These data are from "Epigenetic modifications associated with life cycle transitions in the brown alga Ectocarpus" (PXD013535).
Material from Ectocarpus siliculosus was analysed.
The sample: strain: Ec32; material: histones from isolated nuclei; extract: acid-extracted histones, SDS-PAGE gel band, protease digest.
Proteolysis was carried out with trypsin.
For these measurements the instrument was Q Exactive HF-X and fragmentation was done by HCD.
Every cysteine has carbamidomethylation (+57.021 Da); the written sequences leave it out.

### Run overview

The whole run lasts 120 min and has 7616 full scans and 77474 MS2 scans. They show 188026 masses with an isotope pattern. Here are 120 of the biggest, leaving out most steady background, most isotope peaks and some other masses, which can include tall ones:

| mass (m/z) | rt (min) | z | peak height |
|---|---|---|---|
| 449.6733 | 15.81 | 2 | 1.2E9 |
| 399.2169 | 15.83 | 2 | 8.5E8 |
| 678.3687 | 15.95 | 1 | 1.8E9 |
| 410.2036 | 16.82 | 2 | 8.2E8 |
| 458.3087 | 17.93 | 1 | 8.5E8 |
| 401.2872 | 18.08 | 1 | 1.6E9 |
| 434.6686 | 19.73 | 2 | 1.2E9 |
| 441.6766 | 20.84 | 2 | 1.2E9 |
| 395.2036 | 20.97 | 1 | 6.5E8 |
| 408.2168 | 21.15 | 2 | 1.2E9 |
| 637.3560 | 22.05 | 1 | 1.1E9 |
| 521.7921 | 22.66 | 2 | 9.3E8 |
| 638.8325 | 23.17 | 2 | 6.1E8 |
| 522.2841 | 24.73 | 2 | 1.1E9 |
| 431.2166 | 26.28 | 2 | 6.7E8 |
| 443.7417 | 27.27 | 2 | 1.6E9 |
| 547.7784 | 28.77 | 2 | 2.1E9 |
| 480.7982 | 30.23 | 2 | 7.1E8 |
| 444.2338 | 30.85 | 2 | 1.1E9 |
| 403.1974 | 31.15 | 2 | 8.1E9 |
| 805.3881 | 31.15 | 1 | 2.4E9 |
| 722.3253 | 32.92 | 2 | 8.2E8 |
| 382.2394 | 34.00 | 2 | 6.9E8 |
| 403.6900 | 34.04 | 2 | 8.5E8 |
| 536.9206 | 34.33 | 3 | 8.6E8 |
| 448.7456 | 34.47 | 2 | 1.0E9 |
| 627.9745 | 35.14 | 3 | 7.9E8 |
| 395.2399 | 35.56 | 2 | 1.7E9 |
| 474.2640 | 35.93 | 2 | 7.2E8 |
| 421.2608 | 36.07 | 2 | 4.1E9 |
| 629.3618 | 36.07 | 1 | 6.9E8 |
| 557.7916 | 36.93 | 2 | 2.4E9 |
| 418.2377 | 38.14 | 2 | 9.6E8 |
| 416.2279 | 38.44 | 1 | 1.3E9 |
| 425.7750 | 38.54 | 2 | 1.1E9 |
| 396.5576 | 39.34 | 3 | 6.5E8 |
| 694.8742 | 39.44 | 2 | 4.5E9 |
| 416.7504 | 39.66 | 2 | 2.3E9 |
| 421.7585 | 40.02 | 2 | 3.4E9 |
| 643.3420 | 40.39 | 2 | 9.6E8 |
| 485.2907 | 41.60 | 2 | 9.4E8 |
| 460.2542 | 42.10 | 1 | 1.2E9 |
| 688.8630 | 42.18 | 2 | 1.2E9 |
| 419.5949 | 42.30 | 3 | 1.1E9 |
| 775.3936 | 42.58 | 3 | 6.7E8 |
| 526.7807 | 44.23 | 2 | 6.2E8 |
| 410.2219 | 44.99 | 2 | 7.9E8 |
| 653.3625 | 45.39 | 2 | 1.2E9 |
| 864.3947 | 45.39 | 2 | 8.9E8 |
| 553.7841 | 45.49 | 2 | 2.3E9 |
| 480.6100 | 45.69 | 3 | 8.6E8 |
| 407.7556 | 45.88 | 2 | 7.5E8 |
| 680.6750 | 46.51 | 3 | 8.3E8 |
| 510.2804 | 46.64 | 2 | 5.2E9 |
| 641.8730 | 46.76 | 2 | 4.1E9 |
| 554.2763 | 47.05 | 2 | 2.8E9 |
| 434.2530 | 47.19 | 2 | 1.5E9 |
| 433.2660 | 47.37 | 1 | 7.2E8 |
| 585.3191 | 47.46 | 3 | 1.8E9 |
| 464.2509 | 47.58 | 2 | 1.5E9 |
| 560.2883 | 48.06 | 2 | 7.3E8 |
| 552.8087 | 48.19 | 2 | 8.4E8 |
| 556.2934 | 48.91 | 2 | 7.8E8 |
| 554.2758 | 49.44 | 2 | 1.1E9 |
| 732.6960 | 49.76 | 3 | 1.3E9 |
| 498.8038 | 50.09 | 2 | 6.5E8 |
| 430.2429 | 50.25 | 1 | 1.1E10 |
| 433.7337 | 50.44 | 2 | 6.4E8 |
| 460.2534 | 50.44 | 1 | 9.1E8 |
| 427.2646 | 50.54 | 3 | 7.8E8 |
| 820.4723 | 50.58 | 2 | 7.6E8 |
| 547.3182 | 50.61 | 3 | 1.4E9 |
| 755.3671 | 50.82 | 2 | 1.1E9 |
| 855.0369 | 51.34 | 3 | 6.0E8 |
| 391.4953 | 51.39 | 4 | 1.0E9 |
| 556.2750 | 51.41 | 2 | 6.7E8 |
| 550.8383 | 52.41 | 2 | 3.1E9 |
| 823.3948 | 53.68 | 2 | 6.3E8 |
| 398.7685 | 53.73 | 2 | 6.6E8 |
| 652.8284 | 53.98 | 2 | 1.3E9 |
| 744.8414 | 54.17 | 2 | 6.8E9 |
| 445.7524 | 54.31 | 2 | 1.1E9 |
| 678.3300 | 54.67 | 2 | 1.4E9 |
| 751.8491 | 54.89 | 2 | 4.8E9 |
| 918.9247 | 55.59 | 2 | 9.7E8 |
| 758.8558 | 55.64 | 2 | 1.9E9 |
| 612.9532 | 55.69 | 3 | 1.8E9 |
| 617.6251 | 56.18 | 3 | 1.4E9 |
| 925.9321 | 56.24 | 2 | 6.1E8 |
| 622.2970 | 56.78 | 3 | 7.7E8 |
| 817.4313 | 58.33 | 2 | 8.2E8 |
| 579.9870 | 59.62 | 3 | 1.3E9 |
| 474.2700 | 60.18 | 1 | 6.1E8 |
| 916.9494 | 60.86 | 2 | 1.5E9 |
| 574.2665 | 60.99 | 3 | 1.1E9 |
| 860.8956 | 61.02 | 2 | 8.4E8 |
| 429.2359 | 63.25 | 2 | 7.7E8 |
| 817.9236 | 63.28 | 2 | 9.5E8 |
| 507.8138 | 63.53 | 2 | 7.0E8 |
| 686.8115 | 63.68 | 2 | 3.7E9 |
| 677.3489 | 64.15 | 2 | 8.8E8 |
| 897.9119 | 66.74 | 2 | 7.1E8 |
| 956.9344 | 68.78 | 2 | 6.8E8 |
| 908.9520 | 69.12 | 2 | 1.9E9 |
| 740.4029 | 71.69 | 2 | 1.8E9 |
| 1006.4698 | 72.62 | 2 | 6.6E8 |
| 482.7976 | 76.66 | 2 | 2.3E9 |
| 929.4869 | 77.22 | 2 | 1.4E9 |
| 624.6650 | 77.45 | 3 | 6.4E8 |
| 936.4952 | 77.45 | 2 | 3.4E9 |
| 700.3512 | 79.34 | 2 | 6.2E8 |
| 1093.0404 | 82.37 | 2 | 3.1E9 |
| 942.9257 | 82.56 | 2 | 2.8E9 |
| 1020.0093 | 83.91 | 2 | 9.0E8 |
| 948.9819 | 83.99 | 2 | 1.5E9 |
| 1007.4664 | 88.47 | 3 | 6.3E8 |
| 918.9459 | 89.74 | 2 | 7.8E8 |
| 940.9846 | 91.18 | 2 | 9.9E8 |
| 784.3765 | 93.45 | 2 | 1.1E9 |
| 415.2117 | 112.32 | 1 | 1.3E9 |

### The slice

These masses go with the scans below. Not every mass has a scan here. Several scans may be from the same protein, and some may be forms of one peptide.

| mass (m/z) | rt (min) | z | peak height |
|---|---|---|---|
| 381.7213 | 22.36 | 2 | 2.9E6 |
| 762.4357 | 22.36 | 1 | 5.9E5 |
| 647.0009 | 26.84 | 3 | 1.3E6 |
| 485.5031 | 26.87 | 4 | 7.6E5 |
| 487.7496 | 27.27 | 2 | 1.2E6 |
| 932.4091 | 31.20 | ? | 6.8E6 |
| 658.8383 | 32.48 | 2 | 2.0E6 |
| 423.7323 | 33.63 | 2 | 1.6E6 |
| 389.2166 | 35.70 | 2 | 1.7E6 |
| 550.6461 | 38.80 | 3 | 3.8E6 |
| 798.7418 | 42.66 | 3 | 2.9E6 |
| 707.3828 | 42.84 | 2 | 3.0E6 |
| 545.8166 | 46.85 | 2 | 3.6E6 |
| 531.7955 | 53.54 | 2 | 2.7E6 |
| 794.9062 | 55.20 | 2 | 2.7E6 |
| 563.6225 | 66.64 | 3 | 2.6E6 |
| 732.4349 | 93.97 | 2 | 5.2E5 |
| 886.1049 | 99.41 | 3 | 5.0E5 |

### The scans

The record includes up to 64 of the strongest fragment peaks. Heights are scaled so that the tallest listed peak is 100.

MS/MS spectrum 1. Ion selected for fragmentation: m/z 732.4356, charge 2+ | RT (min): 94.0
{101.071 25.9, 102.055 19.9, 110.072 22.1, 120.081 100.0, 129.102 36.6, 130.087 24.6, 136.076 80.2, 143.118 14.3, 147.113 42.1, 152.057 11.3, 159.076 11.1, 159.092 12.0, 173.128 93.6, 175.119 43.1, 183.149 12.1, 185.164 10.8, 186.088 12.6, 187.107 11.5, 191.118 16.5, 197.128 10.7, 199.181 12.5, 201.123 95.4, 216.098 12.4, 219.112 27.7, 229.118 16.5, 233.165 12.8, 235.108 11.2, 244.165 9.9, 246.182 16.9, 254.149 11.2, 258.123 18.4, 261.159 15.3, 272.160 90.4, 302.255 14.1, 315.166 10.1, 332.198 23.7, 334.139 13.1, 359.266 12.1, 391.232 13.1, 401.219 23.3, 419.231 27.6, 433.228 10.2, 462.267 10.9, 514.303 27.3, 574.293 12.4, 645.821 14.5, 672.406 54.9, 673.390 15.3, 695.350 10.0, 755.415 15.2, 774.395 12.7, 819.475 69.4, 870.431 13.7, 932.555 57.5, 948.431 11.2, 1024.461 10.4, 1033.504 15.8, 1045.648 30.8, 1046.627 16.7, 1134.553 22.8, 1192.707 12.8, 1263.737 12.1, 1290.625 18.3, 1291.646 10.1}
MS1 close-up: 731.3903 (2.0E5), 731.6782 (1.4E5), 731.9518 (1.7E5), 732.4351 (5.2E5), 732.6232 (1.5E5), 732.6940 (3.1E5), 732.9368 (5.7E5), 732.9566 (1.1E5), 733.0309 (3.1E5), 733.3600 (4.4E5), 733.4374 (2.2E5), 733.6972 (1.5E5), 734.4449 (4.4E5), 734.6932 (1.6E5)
Annotated peaks:
y1	147.113
y2	246.182
y3	359.266
y6	672.406
y7	819.475
y8	932.555
y9	1045.648
y10	1192.707
y11	1263.737
b2	201.123
b3	272.160
b4	419.231
y1-18	129.102
y1-17	130.087
b3-18	254.149
b4-18	401.219
b5-18	514.303
a2	173.128
a3	244.165
a4	391.232
internal GQ	186.088
internal AF-28	191.118
internal AF	219.112
internal FL-28	233.165
internal FL	261.159
internal IAF	332.198
Q immonium	101.071
F immonium	120.081
Candidates:
1) SIAFLLFGQQLVK: almost certain, 99%
From: Plastid lipid-associated protein/fibrillin conserved domain-containing protein (Esi_0073_0138, D7G6E4)

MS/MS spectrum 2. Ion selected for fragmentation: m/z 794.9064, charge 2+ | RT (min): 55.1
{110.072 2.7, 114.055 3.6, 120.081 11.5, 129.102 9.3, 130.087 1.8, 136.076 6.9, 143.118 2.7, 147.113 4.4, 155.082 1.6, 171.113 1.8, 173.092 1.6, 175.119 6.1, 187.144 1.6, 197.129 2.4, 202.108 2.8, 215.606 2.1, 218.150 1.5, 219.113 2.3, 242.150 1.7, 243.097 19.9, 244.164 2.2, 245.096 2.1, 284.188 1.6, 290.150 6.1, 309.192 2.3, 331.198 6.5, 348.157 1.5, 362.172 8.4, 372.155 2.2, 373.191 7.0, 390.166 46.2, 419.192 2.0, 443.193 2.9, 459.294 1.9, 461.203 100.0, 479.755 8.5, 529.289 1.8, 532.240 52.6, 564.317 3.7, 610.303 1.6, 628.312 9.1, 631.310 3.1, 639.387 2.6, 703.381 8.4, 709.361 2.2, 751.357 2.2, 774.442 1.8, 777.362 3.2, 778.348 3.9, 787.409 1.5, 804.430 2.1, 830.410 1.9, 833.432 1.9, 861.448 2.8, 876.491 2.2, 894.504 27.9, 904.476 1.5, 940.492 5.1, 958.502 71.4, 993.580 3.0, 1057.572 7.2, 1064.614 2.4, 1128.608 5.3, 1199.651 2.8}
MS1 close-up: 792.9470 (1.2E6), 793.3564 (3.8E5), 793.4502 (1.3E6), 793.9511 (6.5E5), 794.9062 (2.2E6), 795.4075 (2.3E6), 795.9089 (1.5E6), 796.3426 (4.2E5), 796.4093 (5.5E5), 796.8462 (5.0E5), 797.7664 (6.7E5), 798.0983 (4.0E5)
Annotated peaks:
y1	147.113
y3	331.198
y4	459.294
y6	703.381
y7	804.430
y8	861.448
y9	958.502
y9^2+	479.755
y10	1057.572
y10^2+	529.289
y11	1128.608
y12	1199.651
b1	114.055
b2	243.097
b3	390.166
b4	461.203
b5	532.240
b6	631.310
y1-18	129.102
y1-17	130.087
y6-64	639.387
y7-17	787.409
y9-64	894.504
y9-18	940.492
y11-64	1064.614
b3-18	372.155
b4-18	443.193
a3	362.172
internal AV-28	143.118
internal PG	155.082
internal AV	171.113
internal VP	197.129
internal FA	219.113
internal AAV	242.150
internal PM(ox)	245.096
internal FAA	290.150
internal EFA	348.157
internal PM(ox)K	373.191
internal EFAA	419.192
internal PGTPM(ox)K	628.312
F immonium	120.081
Candidates:
1) (ac)-AEFAAVPGTPM(ox)KPSK: almost certain, 99%
From: RRM domain-containing protein (Esi_0086_0042, D7G7Z1)

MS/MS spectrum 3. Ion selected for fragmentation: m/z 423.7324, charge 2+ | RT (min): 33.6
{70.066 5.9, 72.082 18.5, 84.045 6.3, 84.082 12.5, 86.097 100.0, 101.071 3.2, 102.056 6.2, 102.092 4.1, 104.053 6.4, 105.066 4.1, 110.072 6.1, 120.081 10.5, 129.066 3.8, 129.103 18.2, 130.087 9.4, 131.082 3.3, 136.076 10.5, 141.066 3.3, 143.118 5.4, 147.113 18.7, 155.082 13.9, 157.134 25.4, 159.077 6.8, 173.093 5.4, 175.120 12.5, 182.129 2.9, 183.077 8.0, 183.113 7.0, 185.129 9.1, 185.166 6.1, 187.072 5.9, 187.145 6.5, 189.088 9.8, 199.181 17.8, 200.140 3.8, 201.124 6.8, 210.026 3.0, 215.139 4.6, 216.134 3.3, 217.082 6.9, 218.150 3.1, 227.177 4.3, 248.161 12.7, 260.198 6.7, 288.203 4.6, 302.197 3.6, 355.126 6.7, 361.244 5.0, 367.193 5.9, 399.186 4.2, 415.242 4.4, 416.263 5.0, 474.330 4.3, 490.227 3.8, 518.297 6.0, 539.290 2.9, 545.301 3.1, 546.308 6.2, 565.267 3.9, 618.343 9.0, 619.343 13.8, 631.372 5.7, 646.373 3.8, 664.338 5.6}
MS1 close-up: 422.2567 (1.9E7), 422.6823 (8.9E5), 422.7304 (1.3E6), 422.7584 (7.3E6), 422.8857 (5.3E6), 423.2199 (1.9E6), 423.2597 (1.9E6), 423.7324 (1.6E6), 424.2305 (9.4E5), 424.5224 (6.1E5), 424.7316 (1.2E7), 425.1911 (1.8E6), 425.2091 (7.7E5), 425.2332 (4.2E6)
Annotated peaks:
y1	147.113
y2	248.161
y3	361.244
y4	474.330
y6	646.373
y1-18	129.103
y1-17	130.087
b2-18	183.077
b4-18	355.126
a1	102.056
a2	173.093
E-18 immonium	84.045
K-17 immonium	84.082
L/I immonium	86.097
Candidates:
1) EAGDLLTK: almost certain, 99%
From: Uncharacterized protein (Esi_0255_0013, D7FTP6)

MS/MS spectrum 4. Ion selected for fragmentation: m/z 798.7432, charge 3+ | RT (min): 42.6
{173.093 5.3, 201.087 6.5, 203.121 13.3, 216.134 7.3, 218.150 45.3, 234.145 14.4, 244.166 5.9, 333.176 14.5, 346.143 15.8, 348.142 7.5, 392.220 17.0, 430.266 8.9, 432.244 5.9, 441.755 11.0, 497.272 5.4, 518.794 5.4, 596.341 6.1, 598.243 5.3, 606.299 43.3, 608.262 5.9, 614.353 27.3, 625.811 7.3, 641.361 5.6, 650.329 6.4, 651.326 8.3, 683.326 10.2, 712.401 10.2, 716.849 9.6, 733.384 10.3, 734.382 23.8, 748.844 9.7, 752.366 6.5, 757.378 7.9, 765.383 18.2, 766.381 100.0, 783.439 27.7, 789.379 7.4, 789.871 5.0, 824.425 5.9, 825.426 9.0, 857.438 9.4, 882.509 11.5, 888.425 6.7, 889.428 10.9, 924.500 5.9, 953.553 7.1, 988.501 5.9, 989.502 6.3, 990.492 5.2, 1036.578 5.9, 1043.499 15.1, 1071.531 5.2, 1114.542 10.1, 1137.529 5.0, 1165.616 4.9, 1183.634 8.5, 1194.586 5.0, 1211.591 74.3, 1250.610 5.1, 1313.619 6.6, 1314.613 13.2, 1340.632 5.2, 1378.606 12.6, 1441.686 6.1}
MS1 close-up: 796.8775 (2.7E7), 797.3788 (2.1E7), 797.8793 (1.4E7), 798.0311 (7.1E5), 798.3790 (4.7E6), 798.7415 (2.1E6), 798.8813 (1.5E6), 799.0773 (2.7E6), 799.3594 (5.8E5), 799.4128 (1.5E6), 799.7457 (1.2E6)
Annotated peaks:
y2	234.145
y4	430.266
y6	614.353
y8	857.438
y10	1043.499
y11	1114.542
y12	1211.591
y12^2+	606.299
y13	1340.632
y14	1441.686
b7	641.361
b8	712.401
b9	783.439
b9^2+	392.220
b10	882.509
b10^2+	441.755
b11	953.553
b13	1183.634
y2-18	216.134
y6-18	596.341
b12-18	1036.578
b12-18^2+	518.794
b13-18	1165.616
internal AT	173.093
internal PSVAAA	497.272
internal PAGENE	598.243
Candidates:
1) ASKPSVAAAVATEPAGENEPSPVSK: almost certain, 99%
From: Uncharacterized protein (Esi_0255_0013, D7FTP6)

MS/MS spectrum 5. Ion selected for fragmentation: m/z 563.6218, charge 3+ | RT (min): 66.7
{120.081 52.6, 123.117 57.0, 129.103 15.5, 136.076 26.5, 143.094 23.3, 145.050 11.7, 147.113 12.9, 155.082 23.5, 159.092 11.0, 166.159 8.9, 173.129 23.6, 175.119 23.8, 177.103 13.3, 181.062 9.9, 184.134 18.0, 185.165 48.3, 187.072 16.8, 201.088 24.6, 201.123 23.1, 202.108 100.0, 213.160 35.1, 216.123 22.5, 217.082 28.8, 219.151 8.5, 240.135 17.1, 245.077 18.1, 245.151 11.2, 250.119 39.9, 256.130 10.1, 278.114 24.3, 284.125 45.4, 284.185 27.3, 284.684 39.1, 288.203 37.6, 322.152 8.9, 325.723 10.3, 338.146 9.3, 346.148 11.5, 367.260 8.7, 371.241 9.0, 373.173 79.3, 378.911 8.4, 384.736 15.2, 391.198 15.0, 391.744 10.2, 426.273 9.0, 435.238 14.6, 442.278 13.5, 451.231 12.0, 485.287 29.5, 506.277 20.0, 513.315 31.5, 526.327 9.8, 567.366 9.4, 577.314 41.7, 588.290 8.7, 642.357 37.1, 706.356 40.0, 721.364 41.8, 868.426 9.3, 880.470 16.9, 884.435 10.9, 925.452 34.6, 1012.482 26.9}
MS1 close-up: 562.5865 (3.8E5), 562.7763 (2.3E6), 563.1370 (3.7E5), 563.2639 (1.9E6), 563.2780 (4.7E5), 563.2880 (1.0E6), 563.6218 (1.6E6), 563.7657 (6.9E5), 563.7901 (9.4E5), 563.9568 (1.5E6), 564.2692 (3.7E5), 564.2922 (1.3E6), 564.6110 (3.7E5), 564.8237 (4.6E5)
Annotated peaks: no ion series assigned
Candidates: no reliable match

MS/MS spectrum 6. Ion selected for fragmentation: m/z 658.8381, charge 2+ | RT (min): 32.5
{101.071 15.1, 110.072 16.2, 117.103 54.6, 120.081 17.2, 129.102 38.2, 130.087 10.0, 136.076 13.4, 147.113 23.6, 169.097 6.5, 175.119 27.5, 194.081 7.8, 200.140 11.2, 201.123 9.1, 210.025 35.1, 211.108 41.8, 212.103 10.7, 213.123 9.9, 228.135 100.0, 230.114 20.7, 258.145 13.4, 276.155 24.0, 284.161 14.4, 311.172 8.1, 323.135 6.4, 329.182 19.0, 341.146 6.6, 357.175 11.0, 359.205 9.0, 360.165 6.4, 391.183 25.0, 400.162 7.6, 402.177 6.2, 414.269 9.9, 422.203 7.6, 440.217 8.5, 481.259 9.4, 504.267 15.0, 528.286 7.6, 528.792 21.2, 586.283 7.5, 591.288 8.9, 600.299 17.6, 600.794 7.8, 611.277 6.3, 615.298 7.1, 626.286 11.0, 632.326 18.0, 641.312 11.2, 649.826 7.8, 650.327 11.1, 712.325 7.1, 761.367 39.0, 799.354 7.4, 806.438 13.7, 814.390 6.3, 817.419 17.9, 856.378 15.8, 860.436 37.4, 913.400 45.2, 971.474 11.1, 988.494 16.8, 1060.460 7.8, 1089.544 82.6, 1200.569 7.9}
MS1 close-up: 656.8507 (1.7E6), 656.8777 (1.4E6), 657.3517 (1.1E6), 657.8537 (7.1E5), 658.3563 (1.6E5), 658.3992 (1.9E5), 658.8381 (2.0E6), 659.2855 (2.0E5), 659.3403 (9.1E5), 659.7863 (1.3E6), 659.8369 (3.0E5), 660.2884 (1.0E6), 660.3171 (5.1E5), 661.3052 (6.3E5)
Annotated peaks:
y1	147.113
y2	276.155
y3	391.183
y4	504.267
y5	632.326
y6	761.367
y7	860.436
y8	988.494
y9	1089.544
b2	228.135
b3	329.182
y1-18	129.102
y1-17	130.087
y2-18	258.145
y5-17	615.298
y8-17	971.474
y10-17	1200.569
y10-18^2+	600.299
y10-17^2+	600.794
b2-17	211.108
b3-18	311.172
b4-17	440.217
a2	200.140
prec-17^2+	650.327
internal QT-18	212.103
internal QT	230.114
internal QVE	357.175
Q immonium	101.071
Candidates:
1) VQTQVEQIDEK: almost certain, 99%
From: RRM domain-containing protein (Esi_0086_0042, D7G7Z1)
Likely also present: GSGGFGGSTSYADR [z=2] - y1 175.119, y5 611.277, y6 712.325, y7 799.354, y8 856.378, y9 913.400

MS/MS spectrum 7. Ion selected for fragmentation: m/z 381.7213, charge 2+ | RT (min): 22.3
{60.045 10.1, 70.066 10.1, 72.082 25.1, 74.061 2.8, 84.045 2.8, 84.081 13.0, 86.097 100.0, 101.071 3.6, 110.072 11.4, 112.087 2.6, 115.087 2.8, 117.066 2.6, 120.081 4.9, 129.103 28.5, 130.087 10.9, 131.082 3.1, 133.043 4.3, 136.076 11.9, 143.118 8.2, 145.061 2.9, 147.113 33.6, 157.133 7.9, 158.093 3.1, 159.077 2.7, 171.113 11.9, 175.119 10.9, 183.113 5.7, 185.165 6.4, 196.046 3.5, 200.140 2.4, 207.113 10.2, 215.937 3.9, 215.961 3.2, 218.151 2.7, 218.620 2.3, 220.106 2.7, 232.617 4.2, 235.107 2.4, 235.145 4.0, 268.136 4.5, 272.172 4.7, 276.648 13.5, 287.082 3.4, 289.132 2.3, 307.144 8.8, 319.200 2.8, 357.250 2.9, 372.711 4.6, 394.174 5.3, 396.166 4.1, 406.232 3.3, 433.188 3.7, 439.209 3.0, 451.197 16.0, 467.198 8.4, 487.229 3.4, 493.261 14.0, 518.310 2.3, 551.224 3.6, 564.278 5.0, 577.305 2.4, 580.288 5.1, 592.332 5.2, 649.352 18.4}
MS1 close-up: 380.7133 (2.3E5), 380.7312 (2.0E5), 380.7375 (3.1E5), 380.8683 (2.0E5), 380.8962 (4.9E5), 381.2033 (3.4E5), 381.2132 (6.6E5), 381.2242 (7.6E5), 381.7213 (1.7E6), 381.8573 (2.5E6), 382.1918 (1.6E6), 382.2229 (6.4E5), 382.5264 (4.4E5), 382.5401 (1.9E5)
Annotated peaks:
y1	147.113
y2	218.151
y3	319.200
y4	406.232
y5	493.261
y6	592.332
y7	649.352
b2	171.113
y1-18	129.103
y1-17	130.087
y2-18	200.140
a2	143.118
prec-18^2+	372.711
S immonium	60.045
V immonium	72.082
T immonium	74.061
K-17 immonium	84.081
L/I immonium	86.097
Candidates:
1) LGVSSTAK: almost certain, 99%
From: RRM domain-containing protein (Esi_0086_0042, D7G7Z1)
Likely also present: SGNHALLGSCK [z=3] - b2 145.061, y2 307.144, y3 394.174, b4 396.166, y4 451.197, b5 467.198, y5 564.278, b6 580.288

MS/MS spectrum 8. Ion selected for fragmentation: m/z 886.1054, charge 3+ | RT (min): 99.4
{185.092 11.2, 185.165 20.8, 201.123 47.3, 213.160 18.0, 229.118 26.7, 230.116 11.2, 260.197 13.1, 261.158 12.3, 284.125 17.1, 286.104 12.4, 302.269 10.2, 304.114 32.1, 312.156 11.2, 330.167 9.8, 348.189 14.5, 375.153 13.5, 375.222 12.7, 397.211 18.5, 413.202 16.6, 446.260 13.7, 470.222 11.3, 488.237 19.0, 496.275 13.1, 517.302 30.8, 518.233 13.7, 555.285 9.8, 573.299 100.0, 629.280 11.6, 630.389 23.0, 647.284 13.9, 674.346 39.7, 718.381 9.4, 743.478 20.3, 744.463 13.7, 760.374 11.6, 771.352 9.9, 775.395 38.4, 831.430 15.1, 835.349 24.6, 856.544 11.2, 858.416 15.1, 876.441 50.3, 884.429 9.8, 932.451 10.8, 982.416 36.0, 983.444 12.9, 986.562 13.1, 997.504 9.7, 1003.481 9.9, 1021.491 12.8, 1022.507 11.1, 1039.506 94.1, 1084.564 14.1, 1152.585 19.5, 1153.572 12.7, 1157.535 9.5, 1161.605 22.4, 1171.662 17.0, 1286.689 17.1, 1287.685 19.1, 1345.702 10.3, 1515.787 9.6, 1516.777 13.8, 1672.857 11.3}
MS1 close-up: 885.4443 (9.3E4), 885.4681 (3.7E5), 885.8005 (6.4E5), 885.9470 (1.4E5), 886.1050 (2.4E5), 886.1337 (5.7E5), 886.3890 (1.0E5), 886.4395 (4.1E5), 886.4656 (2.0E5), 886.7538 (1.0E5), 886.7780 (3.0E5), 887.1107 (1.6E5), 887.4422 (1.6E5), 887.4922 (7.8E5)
Annotated peaks:
y3	261.158
y4	348.189
y7	573.299
y8	674.346
y9	775.395
y10	876.441
y11	1039.506
y12	1152.585
b2	229.118
b3	330.167
b6	647.284
b7	760.374
b9	932.451
y6-17^2+	230.116
y7-18	555.285
y11-18	1021.491
b3-18	312.156
b4-18	413.202
b6-18	629.280
a2	201.123
Candidates:
1) DITTSELATGTWDLIYTTTPGASGGK: almost certain, 99%
From: Plastid lipid-associated protein/fibrillin conserved domain-containing protein (Esi_0073_0138, D7G6E4)

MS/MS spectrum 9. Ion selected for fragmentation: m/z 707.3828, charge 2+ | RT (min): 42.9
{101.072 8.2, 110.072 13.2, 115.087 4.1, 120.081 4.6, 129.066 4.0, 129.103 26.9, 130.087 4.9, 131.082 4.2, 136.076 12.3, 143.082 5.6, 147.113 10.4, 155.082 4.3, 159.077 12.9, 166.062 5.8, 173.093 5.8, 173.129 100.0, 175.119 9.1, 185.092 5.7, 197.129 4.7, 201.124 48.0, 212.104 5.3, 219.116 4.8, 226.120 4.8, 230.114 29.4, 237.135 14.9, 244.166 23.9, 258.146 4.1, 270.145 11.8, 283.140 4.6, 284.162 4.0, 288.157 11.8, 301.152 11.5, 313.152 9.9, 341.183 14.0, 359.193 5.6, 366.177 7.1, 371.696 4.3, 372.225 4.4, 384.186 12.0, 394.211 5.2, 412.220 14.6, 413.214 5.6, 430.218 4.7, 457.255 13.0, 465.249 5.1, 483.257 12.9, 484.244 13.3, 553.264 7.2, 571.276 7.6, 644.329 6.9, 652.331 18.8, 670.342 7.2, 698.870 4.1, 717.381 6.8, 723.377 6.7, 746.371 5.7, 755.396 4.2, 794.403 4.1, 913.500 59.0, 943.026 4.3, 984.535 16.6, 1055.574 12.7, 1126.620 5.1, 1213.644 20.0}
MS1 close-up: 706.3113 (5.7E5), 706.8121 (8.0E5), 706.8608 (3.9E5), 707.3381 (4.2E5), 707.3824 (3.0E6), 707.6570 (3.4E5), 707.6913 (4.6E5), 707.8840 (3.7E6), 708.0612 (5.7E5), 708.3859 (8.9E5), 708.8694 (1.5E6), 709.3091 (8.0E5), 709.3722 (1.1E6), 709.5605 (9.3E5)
Annotated peaks:
y1	147.113
y2	244.166
y7	717.381
y9	913.500
y9^2+	457.255
y10	984.535
y11	1055.574
y12	1126.620
y13	1213.644
b2	201.124
b3	288.157
b4	359.193
y1-18	129.103
y1-17	130.087
b3-18	270.145
b4-18	341.183
b5-18	412.220
b6-18	483.257
a2	173.129
prec-17^2+	698.870
internal AA-28	115.087
internal SA-28	131.082
internal AA	143.082
internal SA	159.077
internal PV	197.129
internal SAA-18	212.104
internal SAA	230.114
internal VSA	258.146
internal PVS	284.162
internal SAAA	301.152
internal PVSEA	484.244
internal PVSEAS	571.276
Candidates:
1) TVSAAAPVSEASVPK: almost certain, 99%
From: Uncharacterized protein (Esi_0255_0013, D7FTP6)

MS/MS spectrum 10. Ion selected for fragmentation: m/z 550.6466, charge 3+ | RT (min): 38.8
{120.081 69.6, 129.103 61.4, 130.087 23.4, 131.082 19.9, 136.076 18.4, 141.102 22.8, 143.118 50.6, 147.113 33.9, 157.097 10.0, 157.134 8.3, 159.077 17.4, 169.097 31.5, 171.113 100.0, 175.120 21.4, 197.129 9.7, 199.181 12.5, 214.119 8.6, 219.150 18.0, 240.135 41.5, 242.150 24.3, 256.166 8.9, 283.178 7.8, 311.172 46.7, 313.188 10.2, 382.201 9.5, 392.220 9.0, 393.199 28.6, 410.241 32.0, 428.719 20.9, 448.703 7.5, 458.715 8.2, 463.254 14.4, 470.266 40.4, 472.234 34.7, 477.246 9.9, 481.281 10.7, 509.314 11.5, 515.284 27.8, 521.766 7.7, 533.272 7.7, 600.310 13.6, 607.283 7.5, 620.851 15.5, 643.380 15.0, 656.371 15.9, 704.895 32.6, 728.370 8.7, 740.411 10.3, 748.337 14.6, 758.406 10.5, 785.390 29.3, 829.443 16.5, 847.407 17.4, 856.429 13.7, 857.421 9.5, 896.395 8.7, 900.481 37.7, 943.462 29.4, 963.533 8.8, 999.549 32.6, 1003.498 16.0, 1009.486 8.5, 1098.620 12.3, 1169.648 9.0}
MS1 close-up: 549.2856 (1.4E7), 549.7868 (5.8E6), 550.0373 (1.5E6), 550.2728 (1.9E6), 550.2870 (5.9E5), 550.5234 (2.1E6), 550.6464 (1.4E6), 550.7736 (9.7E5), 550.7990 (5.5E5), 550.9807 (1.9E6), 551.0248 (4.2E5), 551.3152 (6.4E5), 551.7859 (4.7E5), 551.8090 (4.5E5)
Annotated peaks:
y1	147.113
y5	515.284
y6	643.380
y7	758.406
y8	829.443
y9	900.481
y10	999.549
y11	1098.620
y12	1169.648
y13^2+	620.851
y14^2+	656.371
y15^2+	704.895
y15^3+	470.266
y16^2+	740.411
b2	171.113
b3	242.150
b5	410.241
b6	481.281
y1-18	129.103
y1-17	130.087
y6-18^2+	313.188
a2	143.118
internal AAA	214.119
internal AAP	240.135
internal AAPA	311.172
Candidates:
1) VAAPAAAVVAADKPAAEK: almost certain, 99%
From: Uncharacterized protein (Esi_0255_0013, D7FTP6)
Likely also present: LPEHLTM(ox)GNFVSAGGAHASGTK [z=4] - y5 463.254, b4 477.246, y6 600.310, y8 728.370, y9 785.390, y10 856.429, y11 943.462, b9 1009.486

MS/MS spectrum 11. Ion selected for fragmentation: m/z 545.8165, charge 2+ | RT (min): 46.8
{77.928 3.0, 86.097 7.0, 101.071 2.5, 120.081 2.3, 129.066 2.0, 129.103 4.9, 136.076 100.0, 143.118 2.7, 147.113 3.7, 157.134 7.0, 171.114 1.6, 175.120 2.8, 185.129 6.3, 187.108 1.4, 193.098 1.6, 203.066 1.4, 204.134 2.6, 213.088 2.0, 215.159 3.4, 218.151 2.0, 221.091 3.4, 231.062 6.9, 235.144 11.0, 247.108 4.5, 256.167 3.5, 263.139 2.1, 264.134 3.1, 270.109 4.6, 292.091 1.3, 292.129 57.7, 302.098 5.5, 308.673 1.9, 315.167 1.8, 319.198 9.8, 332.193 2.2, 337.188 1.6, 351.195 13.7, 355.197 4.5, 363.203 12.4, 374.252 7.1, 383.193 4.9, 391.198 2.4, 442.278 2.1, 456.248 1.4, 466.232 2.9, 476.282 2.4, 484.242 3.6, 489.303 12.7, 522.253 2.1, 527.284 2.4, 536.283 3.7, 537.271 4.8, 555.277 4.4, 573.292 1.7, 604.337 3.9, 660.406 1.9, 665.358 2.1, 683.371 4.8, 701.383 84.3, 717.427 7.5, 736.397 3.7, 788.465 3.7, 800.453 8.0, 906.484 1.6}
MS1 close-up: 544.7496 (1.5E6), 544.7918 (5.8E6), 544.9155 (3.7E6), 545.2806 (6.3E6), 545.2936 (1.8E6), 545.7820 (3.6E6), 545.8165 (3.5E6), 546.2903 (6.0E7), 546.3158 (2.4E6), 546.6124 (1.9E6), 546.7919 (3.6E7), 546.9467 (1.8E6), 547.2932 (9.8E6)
Annotated peaks:
y1	147.113
y2	218.151
y6	665.358
y7	736.397
b2	185.129
b3	256.167
y1-18	129.103
a2	157.134
L/I immonium	86.097
Q immonium	101.071
F immonium	120.081
Candidates:
1) LAAVAFTAQAK: more likely than not, 65%
From: RRM domain-containing protein (Esi_0086_0042, D7G7Z1), if the peptide is right

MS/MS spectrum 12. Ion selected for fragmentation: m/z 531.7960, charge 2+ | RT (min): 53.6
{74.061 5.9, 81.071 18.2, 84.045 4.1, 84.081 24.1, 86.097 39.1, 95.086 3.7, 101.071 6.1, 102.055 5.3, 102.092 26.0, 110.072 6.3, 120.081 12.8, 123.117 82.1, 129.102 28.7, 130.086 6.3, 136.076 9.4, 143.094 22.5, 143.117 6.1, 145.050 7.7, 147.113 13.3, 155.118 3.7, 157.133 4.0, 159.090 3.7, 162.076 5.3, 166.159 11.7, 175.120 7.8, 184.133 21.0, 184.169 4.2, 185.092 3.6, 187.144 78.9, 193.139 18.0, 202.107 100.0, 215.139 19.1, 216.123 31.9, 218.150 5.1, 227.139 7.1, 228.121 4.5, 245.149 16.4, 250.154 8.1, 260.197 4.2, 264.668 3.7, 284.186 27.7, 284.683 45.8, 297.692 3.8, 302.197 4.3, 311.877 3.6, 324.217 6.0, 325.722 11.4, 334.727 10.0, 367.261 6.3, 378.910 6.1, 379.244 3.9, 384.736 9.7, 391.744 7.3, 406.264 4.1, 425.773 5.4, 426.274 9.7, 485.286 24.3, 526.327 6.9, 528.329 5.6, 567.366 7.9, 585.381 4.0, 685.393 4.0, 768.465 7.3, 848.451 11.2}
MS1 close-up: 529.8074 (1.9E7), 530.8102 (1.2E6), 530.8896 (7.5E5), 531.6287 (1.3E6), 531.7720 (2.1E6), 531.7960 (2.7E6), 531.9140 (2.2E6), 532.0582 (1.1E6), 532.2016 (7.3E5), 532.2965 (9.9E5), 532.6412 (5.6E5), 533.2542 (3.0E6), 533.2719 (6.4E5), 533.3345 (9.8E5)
Annotated peaks:
y1	147.113
y2	260.197
y7	848.451
b2	215.139
y1-18	129.102
y1-17	130.086
a1	74.061
a2	187.144
E-18 immonium	84.045
K-17 immonium	84.081
L/I immonium	86.097
E immonium	102.055
W immonium	159.090
Candidates:
1) TLTTAEWIK: highly likely, 90%
From: RRM domain-containing protein (Esi_0086_0042, D7G7Z1)

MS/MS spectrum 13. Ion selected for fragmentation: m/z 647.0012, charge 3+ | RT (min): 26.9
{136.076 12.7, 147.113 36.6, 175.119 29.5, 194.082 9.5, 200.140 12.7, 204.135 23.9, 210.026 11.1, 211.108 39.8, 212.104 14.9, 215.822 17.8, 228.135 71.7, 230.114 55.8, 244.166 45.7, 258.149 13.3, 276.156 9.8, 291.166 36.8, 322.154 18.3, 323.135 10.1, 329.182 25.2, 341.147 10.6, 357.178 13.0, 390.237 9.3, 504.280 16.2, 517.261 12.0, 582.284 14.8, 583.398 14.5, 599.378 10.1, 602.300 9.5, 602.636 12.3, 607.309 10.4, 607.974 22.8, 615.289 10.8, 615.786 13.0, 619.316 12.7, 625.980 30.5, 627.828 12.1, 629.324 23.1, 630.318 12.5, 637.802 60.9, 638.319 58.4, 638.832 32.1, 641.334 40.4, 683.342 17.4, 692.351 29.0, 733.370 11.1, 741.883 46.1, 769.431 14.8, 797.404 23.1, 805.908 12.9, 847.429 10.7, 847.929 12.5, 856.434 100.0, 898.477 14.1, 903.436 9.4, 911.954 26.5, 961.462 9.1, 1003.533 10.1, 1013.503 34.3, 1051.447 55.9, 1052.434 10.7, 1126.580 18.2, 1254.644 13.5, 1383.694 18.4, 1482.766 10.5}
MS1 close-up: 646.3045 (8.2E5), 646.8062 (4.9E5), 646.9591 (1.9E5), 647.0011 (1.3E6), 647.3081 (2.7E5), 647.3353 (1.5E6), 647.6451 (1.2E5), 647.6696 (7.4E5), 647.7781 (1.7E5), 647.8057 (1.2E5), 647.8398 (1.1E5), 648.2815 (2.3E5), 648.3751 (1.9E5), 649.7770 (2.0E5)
Compared with scan 6, this peptide measures about 622.32 Da heavier. Shared peaks include that scan's b2, b3 and y1. Moved by the same mass: that scan's y2 to 898.477 (y8 here), y3 to 1013.503 (y9 here), y4 to 1126.580 (y10 here), y5 to 1254.644 (y11 here), y6 to 1383.694 (y12 here).
Annotated peaks:
y1	147.113
y2	204.135
y3	291.166
y4	390.237
y5	504.280
y6	641.334
y7	769.431
y8	898.477
y9	1013.503
y10	1126.580
y11	1254.644
y11^2+	627.828
y12	1383.694
y12^2+	692.351
y13	1482.766
y13^2+	741.883
y14^2+	805.908
y15^2+	856.434
b2	228.135
b3	329.182
y11-17^2+	619.316
y12-18^2+	683.342
y13-17^2+	733.370
y14-17^2+	797.404
y15-18^2+	847.429
y15-17^2+	847.929
y16-17^2+	911.954
b2-17	211.108
a2	200.140
internal QT-18	212.104
internal QT	230.114
internal QVE	357.178
Candidates:
1) VQTQVEQIDEKHNVSGK: almost certain, 99%
From: RRM domain-containing protein (Esi_0086_0042, D7G7Z1)

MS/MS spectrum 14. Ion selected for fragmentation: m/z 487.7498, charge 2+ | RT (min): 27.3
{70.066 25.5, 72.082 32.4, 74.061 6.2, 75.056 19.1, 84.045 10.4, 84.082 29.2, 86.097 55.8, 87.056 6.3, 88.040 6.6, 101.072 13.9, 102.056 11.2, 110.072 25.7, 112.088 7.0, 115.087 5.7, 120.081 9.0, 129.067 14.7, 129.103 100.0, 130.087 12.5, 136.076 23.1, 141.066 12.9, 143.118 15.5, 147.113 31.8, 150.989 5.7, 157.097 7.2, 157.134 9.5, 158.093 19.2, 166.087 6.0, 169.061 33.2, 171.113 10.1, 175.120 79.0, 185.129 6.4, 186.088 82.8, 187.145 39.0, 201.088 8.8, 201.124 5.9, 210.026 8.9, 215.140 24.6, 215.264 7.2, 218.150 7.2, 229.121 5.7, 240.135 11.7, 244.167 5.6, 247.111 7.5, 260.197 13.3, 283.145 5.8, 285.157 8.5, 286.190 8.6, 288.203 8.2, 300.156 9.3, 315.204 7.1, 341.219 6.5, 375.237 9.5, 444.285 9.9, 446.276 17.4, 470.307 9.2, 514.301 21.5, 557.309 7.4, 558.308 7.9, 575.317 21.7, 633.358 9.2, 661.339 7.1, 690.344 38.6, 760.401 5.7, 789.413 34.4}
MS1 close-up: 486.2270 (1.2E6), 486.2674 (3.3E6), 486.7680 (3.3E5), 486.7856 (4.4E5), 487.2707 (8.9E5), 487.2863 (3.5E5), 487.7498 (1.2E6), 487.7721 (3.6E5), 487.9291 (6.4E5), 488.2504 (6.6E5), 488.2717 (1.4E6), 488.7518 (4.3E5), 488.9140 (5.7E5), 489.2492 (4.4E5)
Annotated peaks:
y1	175.120
y2	288.203
y3	375.237
y4	446.276
y5	575.317
y6	690.344
y7	789.413
b2	186.088
b3	285.157
y5-18	557.309
b2-17	169.061
a2	158.093
V immonium	72.082
E-18 immonium	84.045
L/I immonium	86.097
D immonium	88.040
Q immonium	101.072
E immonium	102.056
R-17 immonium	112.088
Candidates:
1) GQVDEASIR: almost certain, 99%
From: Uncharacterized protein (Esi_0255_0013, D7FTP6)

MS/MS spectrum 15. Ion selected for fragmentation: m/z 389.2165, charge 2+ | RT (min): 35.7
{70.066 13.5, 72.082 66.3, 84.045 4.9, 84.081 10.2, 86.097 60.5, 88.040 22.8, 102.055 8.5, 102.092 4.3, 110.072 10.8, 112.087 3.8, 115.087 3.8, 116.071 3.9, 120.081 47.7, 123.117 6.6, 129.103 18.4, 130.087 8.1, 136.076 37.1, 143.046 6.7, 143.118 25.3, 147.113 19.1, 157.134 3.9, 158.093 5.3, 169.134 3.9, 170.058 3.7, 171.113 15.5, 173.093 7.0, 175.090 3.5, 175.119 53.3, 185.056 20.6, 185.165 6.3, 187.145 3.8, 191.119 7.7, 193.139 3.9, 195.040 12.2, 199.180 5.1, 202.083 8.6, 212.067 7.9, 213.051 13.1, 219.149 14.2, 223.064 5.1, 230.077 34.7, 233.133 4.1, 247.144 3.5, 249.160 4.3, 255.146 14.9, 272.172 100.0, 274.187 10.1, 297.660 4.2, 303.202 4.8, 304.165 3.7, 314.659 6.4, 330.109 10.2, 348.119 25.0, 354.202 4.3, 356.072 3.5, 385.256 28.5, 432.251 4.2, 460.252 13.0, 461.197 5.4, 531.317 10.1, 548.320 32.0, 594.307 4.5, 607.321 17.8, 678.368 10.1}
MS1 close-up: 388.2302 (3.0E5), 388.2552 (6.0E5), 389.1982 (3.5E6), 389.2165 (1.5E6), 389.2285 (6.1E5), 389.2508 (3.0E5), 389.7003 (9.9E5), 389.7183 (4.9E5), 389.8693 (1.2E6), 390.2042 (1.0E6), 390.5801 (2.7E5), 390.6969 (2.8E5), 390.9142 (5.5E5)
Annotated peaks:
y1	175.119
y2	274.187
y4	460.252
y5	607.321
y5^2+	304.165
b2	171.113
y1-17	158.093
a2	143.118
V immonium	72.082
E-18 immonium	84.045
E immonium	102.055
R-17 immonium	112.087
F immonium	120.081
Candidates:
1) VAFGEVR: more likely than not, 65%
From: DnaJ homolog subfamily C member 16 (Esi_0029_0127, D7FVE4), if the peptide is right

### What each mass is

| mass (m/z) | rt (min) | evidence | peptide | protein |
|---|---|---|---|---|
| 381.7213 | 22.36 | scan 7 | LGVSSTAK | RRM domain-containing protein (D7G7Z1) |
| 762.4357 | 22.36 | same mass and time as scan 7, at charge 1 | LGVSSTAK | RRM domain-containing protein (D7G7Z1) |
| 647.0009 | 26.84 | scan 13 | VQTQVEQIDEKHNVSGK | RRM domain-containing protein (D7G7Z1) |
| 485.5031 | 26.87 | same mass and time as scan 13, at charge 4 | VQTQVEQIDEKHNVSGK | RRM domain-containing protein (D7G7Z1) |
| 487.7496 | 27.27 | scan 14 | GQVDEASIR | Uncharacterized protein (D7FTP6) |
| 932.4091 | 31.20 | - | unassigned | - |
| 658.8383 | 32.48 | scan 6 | VQTQVEQIDEK | RRM domain-containing protein (D7G7Z1) |
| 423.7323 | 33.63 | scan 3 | EAGDLLTK | Uncharacterized protein (D7FTP6) |
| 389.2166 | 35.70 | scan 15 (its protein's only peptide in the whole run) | VAFGEVR (uncertain) | DnaJ homolog subfamily C member 16 (D7FVE4), if the peptide is right (rests on one peptide) |
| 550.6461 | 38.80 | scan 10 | VAAPAAAVVAADKPAAEK | Uncharacterized protein (D7FTP6) |
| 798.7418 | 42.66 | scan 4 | ASKPSVAAAVATEPAGENEPSPVSK | Uncharacterized protein (D7FTP6) |
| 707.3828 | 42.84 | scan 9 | TVSAAAPVSEASVPK | Uncharacterized protein (D7FTP6) |
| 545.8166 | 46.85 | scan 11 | LAAVAFTAQAK (uncertain) | RRM domain-containing protein (D7G7Z1), if the peptide is right |
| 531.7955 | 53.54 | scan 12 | TLTTAEWIK | RRM domain-containing protein (D7G7Z1) |
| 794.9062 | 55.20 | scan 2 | (ac)-AEFAAVPGTPM(ox)KPSK | RRM domain-containing protein (D7G7Z1) |
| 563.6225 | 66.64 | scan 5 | unassigned | - |
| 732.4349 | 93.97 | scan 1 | SIAFLLFGQQLVK | Plastid lipid-associated protein/fibrillin conserved domain-containing protein (D7G6E4) |
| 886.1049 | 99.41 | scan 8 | DITTSELATGTWDLIYTTTPGASGGK | Plastid lipid-associated protein/fibrillin conserved domain-containing protein (D7G6E4) |

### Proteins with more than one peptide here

- Scans 1 and 8: 2 peptides of Plastid lipid-associated protein/fibrillin conserved domain-containing protein (Esi_0073_0138, D7G6E4). These scans cover residues 102-127 and 177-189 of its 228 residues.
- Scans 2, 6, 7, 12 and 13: 5 peptides of RRM domain-containing protein (Esi_0086_0042, D7G7Z1). These scans cover residues 2-16, 136-144, 161-168 and 174-190 of its 306 residues. Scan 11 may belong here too.
- Scans 3, 4, 9, 10 and 14: 5 peptides of Uncharacterized protein (Esi_0255_0013, D7FTP6). These scans cover residues 6-14, 264-271, 409-448 and 511-528 of its 556 residues.